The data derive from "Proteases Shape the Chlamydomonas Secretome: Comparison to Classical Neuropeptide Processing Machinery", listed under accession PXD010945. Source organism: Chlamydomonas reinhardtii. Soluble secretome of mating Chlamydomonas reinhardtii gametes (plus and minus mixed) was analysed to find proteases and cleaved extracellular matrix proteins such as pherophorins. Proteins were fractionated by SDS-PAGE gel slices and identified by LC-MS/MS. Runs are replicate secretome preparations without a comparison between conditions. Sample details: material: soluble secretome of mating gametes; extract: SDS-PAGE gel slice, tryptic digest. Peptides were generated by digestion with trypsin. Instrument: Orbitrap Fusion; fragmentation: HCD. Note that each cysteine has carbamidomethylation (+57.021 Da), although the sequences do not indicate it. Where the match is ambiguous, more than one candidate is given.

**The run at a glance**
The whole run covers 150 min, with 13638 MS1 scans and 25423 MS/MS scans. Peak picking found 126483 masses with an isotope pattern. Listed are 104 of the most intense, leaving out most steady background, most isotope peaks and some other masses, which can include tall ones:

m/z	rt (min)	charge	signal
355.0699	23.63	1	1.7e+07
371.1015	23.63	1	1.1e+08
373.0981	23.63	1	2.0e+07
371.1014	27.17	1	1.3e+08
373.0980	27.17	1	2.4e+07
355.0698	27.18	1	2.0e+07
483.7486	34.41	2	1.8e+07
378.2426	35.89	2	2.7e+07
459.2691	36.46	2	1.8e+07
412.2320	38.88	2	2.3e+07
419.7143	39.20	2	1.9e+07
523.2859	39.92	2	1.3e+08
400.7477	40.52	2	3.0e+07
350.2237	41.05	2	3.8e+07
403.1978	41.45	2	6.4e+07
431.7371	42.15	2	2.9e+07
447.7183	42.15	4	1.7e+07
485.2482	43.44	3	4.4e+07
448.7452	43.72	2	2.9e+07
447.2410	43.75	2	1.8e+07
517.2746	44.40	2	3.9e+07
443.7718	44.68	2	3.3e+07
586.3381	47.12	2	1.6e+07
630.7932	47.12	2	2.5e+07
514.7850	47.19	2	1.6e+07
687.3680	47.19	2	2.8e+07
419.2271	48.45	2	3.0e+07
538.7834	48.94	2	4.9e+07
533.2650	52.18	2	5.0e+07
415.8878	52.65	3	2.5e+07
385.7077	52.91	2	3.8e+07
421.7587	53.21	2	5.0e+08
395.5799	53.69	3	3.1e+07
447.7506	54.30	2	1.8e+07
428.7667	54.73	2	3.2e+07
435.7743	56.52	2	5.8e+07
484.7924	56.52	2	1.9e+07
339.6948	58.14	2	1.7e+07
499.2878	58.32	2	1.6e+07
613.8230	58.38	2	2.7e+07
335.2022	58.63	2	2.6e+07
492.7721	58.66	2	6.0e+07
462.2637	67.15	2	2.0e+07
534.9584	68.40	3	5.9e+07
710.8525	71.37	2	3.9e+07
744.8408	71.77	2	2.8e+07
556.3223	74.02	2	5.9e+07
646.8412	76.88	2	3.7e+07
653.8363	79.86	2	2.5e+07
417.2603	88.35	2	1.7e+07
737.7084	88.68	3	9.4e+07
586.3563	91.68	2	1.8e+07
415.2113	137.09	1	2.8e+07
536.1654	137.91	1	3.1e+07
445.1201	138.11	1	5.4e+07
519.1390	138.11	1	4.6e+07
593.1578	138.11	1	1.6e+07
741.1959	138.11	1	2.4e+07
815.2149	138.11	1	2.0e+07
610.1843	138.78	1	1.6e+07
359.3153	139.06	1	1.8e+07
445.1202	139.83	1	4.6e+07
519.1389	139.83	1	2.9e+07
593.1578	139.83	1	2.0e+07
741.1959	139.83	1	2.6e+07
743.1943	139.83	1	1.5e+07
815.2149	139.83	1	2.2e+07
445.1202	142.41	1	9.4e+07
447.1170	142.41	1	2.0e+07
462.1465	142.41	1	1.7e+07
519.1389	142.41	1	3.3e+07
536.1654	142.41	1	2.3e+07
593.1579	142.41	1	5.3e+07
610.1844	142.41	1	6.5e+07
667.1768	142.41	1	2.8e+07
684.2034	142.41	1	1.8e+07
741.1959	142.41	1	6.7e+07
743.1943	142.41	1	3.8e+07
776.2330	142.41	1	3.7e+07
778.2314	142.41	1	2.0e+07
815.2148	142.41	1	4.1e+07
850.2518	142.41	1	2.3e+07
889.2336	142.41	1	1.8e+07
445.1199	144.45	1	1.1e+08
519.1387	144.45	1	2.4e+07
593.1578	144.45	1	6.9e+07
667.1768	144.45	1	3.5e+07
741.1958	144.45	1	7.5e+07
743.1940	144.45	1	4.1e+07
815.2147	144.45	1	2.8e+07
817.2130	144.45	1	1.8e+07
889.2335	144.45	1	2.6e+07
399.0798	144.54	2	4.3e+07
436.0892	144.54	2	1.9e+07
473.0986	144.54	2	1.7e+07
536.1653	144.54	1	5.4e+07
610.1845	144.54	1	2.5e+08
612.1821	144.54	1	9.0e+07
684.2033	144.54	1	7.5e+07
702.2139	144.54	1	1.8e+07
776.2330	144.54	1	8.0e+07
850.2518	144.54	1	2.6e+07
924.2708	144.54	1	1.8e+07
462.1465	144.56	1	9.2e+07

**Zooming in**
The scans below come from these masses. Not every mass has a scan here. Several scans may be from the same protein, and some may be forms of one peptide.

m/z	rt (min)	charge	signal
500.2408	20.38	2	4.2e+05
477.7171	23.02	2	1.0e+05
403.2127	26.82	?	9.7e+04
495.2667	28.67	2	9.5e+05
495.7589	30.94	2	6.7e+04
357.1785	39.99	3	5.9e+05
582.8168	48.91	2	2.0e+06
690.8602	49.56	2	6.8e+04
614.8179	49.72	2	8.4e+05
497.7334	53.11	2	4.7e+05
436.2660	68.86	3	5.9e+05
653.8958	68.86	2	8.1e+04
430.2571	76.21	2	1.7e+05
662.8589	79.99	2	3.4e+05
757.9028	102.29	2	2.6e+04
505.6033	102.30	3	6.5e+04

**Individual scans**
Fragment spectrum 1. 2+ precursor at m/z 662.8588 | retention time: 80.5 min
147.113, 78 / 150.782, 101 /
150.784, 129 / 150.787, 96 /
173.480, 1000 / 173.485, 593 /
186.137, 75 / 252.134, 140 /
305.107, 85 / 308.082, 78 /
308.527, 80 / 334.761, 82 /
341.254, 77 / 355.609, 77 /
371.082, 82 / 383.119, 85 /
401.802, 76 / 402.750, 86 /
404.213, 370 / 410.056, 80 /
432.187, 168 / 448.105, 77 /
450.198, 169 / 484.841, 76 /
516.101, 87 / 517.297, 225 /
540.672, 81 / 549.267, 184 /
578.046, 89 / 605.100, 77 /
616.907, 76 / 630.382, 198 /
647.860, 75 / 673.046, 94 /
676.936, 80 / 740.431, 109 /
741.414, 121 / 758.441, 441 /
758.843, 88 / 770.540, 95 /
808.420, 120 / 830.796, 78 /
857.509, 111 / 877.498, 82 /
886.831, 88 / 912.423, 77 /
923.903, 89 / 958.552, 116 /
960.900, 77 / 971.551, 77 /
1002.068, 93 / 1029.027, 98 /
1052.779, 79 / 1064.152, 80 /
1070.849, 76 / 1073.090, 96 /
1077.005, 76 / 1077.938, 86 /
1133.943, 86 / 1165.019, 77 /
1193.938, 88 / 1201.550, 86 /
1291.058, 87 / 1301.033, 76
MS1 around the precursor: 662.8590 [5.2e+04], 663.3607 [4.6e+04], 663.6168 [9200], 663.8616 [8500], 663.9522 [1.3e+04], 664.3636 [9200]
Fragment matches: 758.441 is y7; 404.213 is y4; 517.297 is y5; 630.382 is y6; 549.267 is b6-H2O; 450.198 is b5-H2O; 252.134 is a3; 741.414 is y7-NH3; 808.420 is b8; 958.552 is y9; 857.509 is y8; 740.431 is y7-H2O; 147.113 is y1
Call: (pyro)-QPASTVQILGAEK
Posterior probability: 0.99
Other possibilities: none in contention
Source protein: Nop domain-containing protein (CHLRE_10g441400v5, A0A2K3DAI9)

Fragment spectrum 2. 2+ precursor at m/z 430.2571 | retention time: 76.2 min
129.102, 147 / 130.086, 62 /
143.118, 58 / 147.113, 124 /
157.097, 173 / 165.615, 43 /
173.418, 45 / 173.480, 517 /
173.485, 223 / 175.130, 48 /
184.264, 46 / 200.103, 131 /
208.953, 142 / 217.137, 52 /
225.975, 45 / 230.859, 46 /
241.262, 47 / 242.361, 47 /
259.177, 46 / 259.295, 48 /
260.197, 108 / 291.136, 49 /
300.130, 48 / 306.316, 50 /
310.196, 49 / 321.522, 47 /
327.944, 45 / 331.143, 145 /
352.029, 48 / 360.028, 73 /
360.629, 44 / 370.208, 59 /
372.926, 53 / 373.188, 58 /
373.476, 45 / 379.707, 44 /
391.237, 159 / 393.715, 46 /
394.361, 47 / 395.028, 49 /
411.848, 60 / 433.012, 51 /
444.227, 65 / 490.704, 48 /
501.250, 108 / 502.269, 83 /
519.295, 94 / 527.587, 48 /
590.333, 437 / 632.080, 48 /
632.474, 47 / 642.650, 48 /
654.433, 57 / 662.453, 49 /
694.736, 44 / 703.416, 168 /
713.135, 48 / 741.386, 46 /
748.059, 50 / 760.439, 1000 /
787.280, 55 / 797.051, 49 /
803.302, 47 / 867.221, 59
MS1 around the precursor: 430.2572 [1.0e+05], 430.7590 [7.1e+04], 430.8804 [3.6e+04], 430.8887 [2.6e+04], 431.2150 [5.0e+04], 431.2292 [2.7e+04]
Fragment matches: 760.439 is y7; 590.333 is y5; 157.097 is b2; 703.416 is y6; 391.237 is y3; 129.102 is a2; 331.143 is int. AQM; 200.103 is int. AQ; 147.113 is y1; 260.197 is y2; 519.295 is y4; 502.269 is y4-NH3; 444.227 is int. LAQM; 130.086 is y1-NH3; 370.208 is int. GLAQ; 373.188 is int. QML
Call: VGLAQMLK
Posterior probability: 0.99
Other possibilities: none in contention
Source protein: pyridoxal 5'-phosphate synthase (glutamine hydrolyzing) (CHLRE_15g643550v5, A0A2K3CWZ6)

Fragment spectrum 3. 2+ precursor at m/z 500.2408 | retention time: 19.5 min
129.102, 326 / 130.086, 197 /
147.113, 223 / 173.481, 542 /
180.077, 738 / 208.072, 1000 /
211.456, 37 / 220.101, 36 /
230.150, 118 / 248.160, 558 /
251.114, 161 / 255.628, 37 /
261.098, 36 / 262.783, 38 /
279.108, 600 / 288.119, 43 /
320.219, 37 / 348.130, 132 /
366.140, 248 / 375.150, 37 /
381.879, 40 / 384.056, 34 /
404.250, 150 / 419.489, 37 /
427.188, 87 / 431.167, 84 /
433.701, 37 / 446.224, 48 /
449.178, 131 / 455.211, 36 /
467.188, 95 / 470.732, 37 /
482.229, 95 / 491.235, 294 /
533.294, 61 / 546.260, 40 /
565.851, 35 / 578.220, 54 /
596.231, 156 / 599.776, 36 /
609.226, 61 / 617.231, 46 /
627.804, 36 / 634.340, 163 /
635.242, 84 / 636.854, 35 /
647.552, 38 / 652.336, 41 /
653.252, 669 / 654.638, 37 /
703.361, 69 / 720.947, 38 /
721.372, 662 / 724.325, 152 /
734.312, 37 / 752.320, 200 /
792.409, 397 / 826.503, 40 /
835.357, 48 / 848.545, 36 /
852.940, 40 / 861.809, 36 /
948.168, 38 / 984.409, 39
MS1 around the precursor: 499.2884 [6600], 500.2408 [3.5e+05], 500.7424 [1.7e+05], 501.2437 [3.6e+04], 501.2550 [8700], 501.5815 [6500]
Fragment matches: no ion series assigned
Call: none found

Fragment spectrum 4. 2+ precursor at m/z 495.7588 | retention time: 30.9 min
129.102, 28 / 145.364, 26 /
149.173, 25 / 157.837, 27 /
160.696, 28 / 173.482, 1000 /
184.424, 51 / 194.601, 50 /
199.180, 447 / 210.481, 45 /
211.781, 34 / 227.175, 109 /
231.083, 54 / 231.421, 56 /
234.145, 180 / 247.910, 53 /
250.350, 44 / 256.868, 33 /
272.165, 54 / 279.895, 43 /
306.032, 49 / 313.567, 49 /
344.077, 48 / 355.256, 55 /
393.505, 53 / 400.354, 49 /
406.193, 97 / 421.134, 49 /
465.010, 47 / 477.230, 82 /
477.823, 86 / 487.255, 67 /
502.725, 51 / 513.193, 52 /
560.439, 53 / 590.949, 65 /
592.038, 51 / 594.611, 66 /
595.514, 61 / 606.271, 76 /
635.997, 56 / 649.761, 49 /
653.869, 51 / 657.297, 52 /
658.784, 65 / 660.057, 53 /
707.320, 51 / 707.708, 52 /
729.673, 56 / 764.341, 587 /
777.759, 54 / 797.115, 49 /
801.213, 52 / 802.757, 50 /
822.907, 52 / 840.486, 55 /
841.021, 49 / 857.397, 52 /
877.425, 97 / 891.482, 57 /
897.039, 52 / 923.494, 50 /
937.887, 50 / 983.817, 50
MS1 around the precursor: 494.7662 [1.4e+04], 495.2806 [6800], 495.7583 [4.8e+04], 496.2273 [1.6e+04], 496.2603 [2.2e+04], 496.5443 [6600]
Fragment matches: 764.341 is y8; 199.180 is a2; 234.145 is y2; 227.175 is b2; 877.425 is y9; 406.193 is y4; 477.230 is y5; 606.271 is y6; 707.320 is y7; 129.102 is y1-H2O
Call: LLGTEAGN(deam)SK
Posterior probability: 0.98
Other possibilities: none in contention
Source protein: Nop domain-containing protein (CHLRE_10g441400v5, A0A2K3DAI9)

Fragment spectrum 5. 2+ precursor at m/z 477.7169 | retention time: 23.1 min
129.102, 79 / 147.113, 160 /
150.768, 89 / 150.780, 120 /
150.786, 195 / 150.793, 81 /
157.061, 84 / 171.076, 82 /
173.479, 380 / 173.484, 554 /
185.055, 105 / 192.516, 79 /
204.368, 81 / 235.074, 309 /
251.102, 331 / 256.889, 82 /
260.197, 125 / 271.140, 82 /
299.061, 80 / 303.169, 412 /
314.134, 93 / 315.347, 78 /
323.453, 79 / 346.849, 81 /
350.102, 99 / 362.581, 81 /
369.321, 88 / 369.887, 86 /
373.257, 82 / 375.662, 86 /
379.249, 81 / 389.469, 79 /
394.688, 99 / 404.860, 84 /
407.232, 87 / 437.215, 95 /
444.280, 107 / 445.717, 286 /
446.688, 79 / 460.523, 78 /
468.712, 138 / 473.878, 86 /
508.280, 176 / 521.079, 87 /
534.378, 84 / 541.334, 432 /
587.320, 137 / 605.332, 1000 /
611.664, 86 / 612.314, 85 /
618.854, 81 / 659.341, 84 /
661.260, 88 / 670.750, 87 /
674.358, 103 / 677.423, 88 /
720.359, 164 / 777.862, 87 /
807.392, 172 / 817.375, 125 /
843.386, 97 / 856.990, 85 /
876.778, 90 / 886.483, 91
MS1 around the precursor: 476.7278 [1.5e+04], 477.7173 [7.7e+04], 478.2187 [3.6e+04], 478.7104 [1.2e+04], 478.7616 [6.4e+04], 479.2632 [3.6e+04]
Fragment matches: 605.332 is y5; 541.334 is y5-CH4SO; 303.169 is y5²⁺; 235.074 is b2; 445.717 is p-CH4SO²⁺; 508.280 is y4; 807.392 is y7; 720.359 is y6; 147.113 is y1; 468.712 is p-H2O²⁺; 587.320 is y5-H2O; 260.197 is y2; 444.280 is y4-CH4SO; 350.102 is b3; 314.134 is int. DPT; 407.232 is y3; 171.076 is b2-CH4SO; 129.102 is y1-H2O
Call: M(ox)SDPTM(ox)IK
Posterior probability: 0.99
Other possibilities: none in contention
Source protein: pyridoxal 5'-phosphate synthase (glutamine hydrolyzing) (CHLRE_15g643550v5, A0A2K3CWZ6)

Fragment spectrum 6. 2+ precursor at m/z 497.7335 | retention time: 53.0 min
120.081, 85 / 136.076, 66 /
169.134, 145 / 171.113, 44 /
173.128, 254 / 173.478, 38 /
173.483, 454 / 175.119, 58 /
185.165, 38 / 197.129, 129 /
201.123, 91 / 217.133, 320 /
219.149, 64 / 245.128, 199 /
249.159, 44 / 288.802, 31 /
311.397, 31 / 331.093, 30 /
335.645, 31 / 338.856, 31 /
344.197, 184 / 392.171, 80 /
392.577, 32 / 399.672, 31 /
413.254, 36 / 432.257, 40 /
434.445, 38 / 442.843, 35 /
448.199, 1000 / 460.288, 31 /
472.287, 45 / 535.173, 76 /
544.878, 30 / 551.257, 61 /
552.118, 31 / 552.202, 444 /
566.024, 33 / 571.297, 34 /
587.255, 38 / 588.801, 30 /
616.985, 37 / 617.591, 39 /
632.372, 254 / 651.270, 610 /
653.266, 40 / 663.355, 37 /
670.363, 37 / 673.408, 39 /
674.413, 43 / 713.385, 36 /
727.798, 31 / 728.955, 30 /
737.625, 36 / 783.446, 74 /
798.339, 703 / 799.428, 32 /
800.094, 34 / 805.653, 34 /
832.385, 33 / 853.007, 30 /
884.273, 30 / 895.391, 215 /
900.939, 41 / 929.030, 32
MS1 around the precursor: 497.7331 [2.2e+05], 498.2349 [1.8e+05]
Fragment matches: 448.199 is y7²⁺; 798.339 is y6; 651.270 is y5; 552.202 is y4; 217.133 is int. PF-CO; 895.391 is y7; 245.128 is int. PF; 344.197 is b3; 169.134 is a2; 197.129 is b2; 120.081 is imm(F); 392.171 is y3; 535.173 is y4-NH3; 175.119 is y1; 399.672 is y6²⁺
Call: VPFVCGCR
Posterior probability: 0.99
Other possibilities: none in contention
Source protein: pyridoxal 5'-phosphate synthase (glutamine hydrolyzing) (CHLRE_15g643550v5, A0A2K3CWZ6)

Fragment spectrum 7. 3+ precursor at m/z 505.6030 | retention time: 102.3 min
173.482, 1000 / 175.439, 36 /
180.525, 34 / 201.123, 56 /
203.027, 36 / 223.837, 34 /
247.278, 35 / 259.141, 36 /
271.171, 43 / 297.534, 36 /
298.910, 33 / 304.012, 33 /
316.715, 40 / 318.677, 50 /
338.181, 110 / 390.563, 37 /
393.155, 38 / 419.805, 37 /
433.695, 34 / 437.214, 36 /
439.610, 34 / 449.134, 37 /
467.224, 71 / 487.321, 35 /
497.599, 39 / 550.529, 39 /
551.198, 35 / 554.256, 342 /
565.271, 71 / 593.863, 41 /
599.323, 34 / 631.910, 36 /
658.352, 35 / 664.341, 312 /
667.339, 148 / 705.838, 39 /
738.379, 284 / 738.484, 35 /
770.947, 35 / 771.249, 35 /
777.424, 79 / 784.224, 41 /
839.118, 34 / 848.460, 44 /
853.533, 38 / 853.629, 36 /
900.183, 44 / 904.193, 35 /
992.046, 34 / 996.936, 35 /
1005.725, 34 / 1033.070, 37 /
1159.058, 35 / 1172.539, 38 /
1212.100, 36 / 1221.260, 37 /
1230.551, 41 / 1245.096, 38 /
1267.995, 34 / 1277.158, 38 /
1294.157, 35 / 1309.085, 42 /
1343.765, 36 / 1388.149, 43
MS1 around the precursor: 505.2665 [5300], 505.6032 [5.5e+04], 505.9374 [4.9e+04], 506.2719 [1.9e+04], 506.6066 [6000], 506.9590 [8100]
Fragment matches: 554.256 is y4; 664.341 is b6; 738.379 is y6; 667.339 is y5; 338.181 is y2; 777.424 is b7; 467.224 is y3; 565.271 is b5; 201.123 is a2; 848.460 is b8; 437.214 is b4; 599.323 is y10-H2O²⁺
Call: DLAHQVIALSEYR
Posterior probability: 0.99
Other possibilities: none in contention
Source protein: Nop domain-containing protein (CHLRE_10g441400v5, A0A2K3DAI9)

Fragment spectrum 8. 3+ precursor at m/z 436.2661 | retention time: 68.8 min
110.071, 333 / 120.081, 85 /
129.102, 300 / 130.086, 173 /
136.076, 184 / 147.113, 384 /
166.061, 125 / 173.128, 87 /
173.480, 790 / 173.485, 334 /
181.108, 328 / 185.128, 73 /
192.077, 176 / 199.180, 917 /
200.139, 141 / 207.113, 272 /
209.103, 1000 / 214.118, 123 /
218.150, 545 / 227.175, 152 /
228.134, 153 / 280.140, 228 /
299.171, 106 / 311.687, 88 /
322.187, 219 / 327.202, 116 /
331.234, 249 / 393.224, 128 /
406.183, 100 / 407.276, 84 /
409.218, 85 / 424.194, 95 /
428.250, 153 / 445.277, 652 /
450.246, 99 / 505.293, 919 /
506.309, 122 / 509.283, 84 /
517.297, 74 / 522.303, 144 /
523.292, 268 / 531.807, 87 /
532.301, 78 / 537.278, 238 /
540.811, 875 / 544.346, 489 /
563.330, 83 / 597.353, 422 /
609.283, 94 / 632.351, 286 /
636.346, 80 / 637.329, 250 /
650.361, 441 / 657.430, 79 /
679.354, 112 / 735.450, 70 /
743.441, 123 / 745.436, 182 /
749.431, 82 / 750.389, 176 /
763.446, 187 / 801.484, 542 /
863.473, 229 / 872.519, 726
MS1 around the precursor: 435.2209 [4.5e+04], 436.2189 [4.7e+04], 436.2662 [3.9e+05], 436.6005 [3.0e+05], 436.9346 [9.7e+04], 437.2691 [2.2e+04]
Fragment matches: 209.103 is int. AH; 505.293 is y10²⁺; 199.180 is a2; 540.811 is y11²⁺; 872.519 is y9; 445.277 is y4; 218.150 is y2; 801.484 is y8; 544.346 is y5; 650.361 is b7; 597.353 is y12²⁺; 147.113 is y1; 110.071 is imm(H); 181.108 is int. AH-CO; 129.102 is y1-H2O; 632.351 is b7-H2O; 331.234 is y3; 280.140 is int. AHA; 322.187 is int. IAH; 763.446 is b8; 745.436 is b8-H2O; 130.086 is y1-NH3; 228.134 is int. NL; 428.250 is y4-NH3; 227.175 is b2; 200.139 is y2-H2O; 393.224 is int. IAHA; 214.118 is int. VN; 506.309 is b5; 327.202 is int. LVN; 299.171 is int. NLA; 531.807 is y11-H2O²⁺; 563.330 is b6; 657.430 is y6; 532.301 is y11-NH3²⁺; 185.128 is int. IA; 735.450 is a8
Call: LIAHAGSLVNLAK
Posterior probability: 0.99
Other possibilities: none in contention
Source protein: Nop domain-containing protein (CHLRE_10g441400v5, A0A2K3DAI9)

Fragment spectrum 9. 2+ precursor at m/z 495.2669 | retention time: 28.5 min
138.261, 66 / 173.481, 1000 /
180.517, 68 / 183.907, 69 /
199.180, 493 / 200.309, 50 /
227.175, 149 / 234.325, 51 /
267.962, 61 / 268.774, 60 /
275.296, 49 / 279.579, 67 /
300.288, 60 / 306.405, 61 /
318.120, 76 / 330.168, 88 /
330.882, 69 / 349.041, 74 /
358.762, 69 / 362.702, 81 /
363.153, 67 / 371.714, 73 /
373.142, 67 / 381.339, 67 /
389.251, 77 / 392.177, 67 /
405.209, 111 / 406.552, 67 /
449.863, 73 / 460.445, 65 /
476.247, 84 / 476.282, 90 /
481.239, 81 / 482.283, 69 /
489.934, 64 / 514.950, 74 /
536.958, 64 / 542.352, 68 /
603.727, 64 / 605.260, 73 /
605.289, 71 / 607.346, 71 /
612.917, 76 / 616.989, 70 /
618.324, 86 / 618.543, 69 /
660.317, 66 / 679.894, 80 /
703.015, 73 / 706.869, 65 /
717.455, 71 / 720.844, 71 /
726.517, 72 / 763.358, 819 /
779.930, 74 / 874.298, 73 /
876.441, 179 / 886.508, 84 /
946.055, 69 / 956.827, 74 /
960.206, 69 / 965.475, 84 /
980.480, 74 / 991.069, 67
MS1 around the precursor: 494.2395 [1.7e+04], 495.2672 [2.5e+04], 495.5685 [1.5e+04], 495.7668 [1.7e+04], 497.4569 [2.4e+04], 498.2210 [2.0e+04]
Compared with scan 4, this peptide measures about 0.98 Da lighter. The peaks in common include that scan's b2. Moved by the same mass: that scan's y4 to 405.209, y5 to 476.247, y6 to 605.289, y8 to 763.358, y9 to 876.441.
Fragment matches: 763.358 is y8; 199.180 is a2; 876.441 is y9; 227.175 is b2; 405.209 is y4; 476.247 is y5; 605.289 is y6
Call: LLGTEAGNSK
Posterior probability: 0.99
Other possibilities: none in contention
Source protein: Nop domain-containing protein (CHLRE_10g441400v5, A0A2K3DAI9)

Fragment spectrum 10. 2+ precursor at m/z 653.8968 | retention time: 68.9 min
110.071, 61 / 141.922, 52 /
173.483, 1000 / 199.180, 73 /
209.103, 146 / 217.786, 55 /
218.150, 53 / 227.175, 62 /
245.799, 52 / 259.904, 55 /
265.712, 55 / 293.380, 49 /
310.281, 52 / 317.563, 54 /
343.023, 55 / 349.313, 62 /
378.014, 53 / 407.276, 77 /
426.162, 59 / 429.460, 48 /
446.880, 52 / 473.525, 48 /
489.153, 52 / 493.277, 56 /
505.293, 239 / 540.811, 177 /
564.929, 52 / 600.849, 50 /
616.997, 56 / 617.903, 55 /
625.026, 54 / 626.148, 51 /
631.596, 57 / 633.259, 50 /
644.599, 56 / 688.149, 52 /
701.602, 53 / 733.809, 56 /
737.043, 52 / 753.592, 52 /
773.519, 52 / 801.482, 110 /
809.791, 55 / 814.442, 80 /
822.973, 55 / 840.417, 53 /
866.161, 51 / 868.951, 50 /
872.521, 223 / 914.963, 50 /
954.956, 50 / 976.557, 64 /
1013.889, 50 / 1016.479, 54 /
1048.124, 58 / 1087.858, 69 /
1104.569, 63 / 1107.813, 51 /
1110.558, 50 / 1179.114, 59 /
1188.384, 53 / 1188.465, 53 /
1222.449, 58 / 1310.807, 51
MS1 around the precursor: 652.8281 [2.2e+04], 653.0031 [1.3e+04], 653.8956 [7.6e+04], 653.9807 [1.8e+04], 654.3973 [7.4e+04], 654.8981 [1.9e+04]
The same neutral mass as scan 8, at another charge and at about the same time. The peaks in common include that scan's b2, y2, y8, y9, y10²⁺ and y11²⁺.
Fragment matches: 505.293 is y10²⁺; 872.521 is y9; 540.811 is y11²⁺; 801.482 is y8; 199.180 is a2; 976.557 is b10; 227.175 is b2; 110.071 is imm(H); 218.150 is y2
Call: LIAHAGSLVNLAK
Posterior probability: 0.99
Other possibilities: none in contention
Source protein: Nop domain-containing protein (CHLRE_10g441400v5, A0A2K3DAI9)

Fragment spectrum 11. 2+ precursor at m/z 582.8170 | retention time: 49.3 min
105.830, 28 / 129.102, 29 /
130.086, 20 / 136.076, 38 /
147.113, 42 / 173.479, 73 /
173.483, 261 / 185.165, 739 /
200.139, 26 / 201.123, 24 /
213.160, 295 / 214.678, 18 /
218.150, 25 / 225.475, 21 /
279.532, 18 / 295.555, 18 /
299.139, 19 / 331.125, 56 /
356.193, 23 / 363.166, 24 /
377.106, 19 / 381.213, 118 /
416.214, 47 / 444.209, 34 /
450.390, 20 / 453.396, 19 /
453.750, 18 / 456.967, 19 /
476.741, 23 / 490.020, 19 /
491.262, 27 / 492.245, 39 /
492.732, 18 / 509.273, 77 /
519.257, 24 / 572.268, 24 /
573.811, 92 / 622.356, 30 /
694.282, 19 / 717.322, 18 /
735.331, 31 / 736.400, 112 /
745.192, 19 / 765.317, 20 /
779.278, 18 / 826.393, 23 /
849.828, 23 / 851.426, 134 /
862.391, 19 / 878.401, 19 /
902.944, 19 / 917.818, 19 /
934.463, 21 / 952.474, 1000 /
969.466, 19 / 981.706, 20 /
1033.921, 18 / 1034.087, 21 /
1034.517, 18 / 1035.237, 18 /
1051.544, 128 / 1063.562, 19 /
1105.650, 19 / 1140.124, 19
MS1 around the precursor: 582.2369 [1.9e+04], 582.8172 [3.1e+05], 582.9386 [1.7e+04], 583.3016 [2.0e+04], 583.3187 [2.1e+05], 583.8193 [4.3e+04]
Fragment matches: 952.474 is y8; 185.165 is a2; 213.160 is b2; 851.426 is y7; 1051.544 is y9; 381.213 is y3; 736.400 is y6; 573.811 is p-H2O²⁺; 509.273 is y4; 331.125 is int. TDN; 147.113 is y1; 492.245 is y4-NH3; 136.076 is imm(Y); 444.209 is int. TDNI; 622.356 is y5; 129.102 is y1-H2O; 491.262 is y4-H2O; 200.139 is y2-H2O; 218.150 is y2; 201.123 is y2-NH3; 519.257 is int. NIQY; 363.166 is int. QYA; 476.741 is y8²⁺; 356.193 is int. NIQ; 934.463 is y8-H2O; 130.086 is y1-NH3; 1034.517 is y9-NH3
Call: IVTDNIQYAK
Posterior probability: 0.99
Other possibilities: none in contention
Source protein: Nop domain-containing protein (CHLRE_10g441400v5, A0A2K3DAI9)

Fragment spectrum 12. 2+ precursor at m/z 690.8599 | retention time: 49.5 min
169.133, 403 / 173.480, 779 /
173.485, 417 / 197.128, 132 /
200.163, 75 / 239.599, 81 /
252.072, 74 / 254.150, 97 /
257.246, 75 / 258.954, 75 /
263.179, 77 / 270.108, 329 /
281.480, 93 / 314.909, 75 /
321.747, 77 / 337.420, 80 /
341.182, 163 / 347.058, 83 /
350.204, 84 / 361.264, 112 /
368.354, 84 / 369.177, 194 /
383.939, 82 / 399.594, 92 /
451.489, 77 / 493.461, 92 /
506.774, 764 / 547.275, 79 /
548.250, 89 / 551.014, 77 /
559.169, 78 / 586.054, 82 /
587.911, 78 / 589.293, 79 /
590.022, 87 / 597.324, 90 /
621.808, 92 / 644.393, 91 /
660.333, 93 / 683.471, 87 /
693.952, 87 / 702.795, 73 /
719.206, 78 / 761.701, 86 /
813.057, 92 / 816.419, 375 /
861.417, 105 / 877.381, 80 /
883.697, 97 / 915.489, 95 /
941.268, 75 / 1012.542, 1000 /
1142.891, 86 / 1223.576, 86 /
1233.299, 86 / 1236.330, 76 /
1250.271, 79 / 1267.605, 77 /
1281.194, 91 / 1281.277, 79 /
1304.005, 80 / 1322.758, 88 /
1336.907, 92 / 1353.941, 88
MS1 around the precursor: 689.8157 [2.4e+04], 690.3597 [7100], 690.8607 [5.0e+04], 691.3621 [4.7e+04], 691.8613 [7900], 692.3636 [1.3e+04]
Fragment matches: 1012.542 is y11; 506.774 is y11²⁺; 816.419 is y9; 270.108 is b3; 369.177 is b4; 341.182 is a4; 254.150 is int. PVG; 915.489 is y10; 660.333 is y7; 589.293 is y6
Call: GDPVPVGVANSSGPK
Posterior probability: 0.90
Other possibilities: none in contention
Source protein: Thioredoxin domain-containing protein (CHLRE_13g585350v5, A0A2K3D0P5)

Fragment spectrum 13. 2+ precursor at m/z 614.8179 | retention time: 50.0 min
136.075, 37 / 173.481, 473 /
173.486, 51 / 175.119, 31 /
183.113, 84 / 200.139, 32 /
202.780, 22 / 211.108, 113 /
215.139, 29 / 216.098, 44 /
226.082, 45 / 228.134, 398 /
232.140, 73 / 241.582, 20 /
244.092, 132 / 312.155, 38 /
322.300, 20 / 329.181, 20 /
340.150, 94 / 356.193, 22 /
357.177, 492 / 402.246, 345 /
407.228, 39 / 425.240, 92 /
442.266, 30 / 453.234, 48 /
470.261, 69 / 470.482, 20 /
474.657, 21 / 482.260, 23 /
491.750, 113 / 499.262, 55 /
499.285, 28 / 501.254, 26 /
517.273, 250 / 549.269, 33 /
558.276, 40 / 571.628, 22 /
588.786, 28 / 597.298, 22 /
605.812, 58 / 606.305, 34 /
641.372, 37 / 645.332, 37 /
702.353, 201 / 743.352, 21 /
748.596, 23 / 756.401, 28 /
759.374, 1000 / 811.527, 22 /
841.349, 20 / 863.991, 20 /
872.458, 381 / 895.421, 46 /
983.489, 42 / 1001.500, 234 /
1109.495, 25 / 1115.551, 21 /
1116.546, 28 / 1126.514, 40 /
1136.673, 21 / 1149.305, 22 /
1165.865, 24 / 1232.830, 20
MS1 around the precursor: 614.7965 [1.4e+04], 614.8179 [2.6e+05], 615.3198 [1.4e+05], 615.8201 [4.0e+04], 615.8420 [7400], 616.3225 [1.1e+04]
Fragment matches: 357.177 is b4; 228.134 is int. GLG; 872.458 is y10; 244.092 is b3; 605.812 is p-H2O²⁺; 226.082 is b3-H2O; 216.098 is a3; 606.305 is p-NH3²⁺; 175.119 is y1; 329.181 is a4
Call: GEGLGDAAAVAAAR
Posterior probability: 0.85
Other possibilities: none in contention
Source protein: Uncharacterized protein (CHLRE_13g604200v5, A0A2K3D1E7)

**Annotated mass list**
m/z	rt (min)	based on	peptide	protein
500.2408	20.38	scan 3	no label	-
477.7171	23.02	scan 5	M(ox)SDPTM(ox)IK	pyridoxal 5'-phosphate synthase (glutamine hydrolyzing) (A0A2K3CWZ6)
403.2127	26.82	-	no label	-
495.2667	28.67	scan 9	LLGTEAGNSK	Nop domain-containing protein (A0A2K3DAI9)
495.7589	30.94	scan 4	LLGTEAGN(deam)SK	Nop domain-containing protein (A0A2K3DAI9)
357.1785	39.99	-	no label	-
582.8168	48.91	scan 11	IVTDNIQYAK	Nop domain-containing protein (A0A2K3DAI9)
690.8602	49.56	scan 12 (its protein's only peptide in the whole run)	GDPVPVGVANSSGPK	Thioredoxin domain-containing protein (A0A2K3D0P5) (rests on one peptide)
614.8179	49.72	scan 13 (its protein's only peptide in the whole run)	GEGLGDAAAVAAAR	Uncharacterized protein (A0A2K3D1E7) (rests on one peptide)
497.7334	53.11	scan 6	VPFVCGCR	pyridoxal 5'-phosphate synthase (glutamine hydrolyzing) (A0A2K3CWZ6)
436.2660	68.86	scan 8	LIAHAGSLVNLAK	Nop domain-containing protein (A0A2K3DAI9)
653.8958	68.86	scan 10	LIAHAGSLVNLAK	Nop domain-containing protein (A0A2K3DAI9)
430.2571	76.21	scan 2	VGLAQMLK	pyridoxal 5'-phosphate synthase (glutamine hydrolyzing) (A0A2K3CWZ6)
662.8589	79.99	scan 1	(pyro)-QPASTVQILGAEK	Nop domain-containing protein (A0A2K3DAI9)
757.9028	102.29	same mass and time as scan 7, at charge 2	DLAHQVIALSEYR	Nop domain-containing protein (A0A2K3DAI9)
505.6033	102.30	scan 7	DLAHQVIALSEYR	Nop domain-containing protein (A0A2K3DAI9)

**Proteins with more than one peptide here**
- Scans 1, 4, 7, 8, 9, 10 and 11: 5 peptides of Nop domain-containing protein (CHLRE_10g441400v5, A0A2K3DAI9). These scans cover residues 196-205, 255-267, 297-322 and 401-410 of its 508 residues.
- Scans 2, 5 and 6: 3 peptides of pyridoxal 5'-phosphate synthase (glutamine hydrolyzing) (CHLRE_15g643550v5, A0A2K3CWZ6). These scans cover residues 14-21, 64-71 and 126-133 of its 296 residues.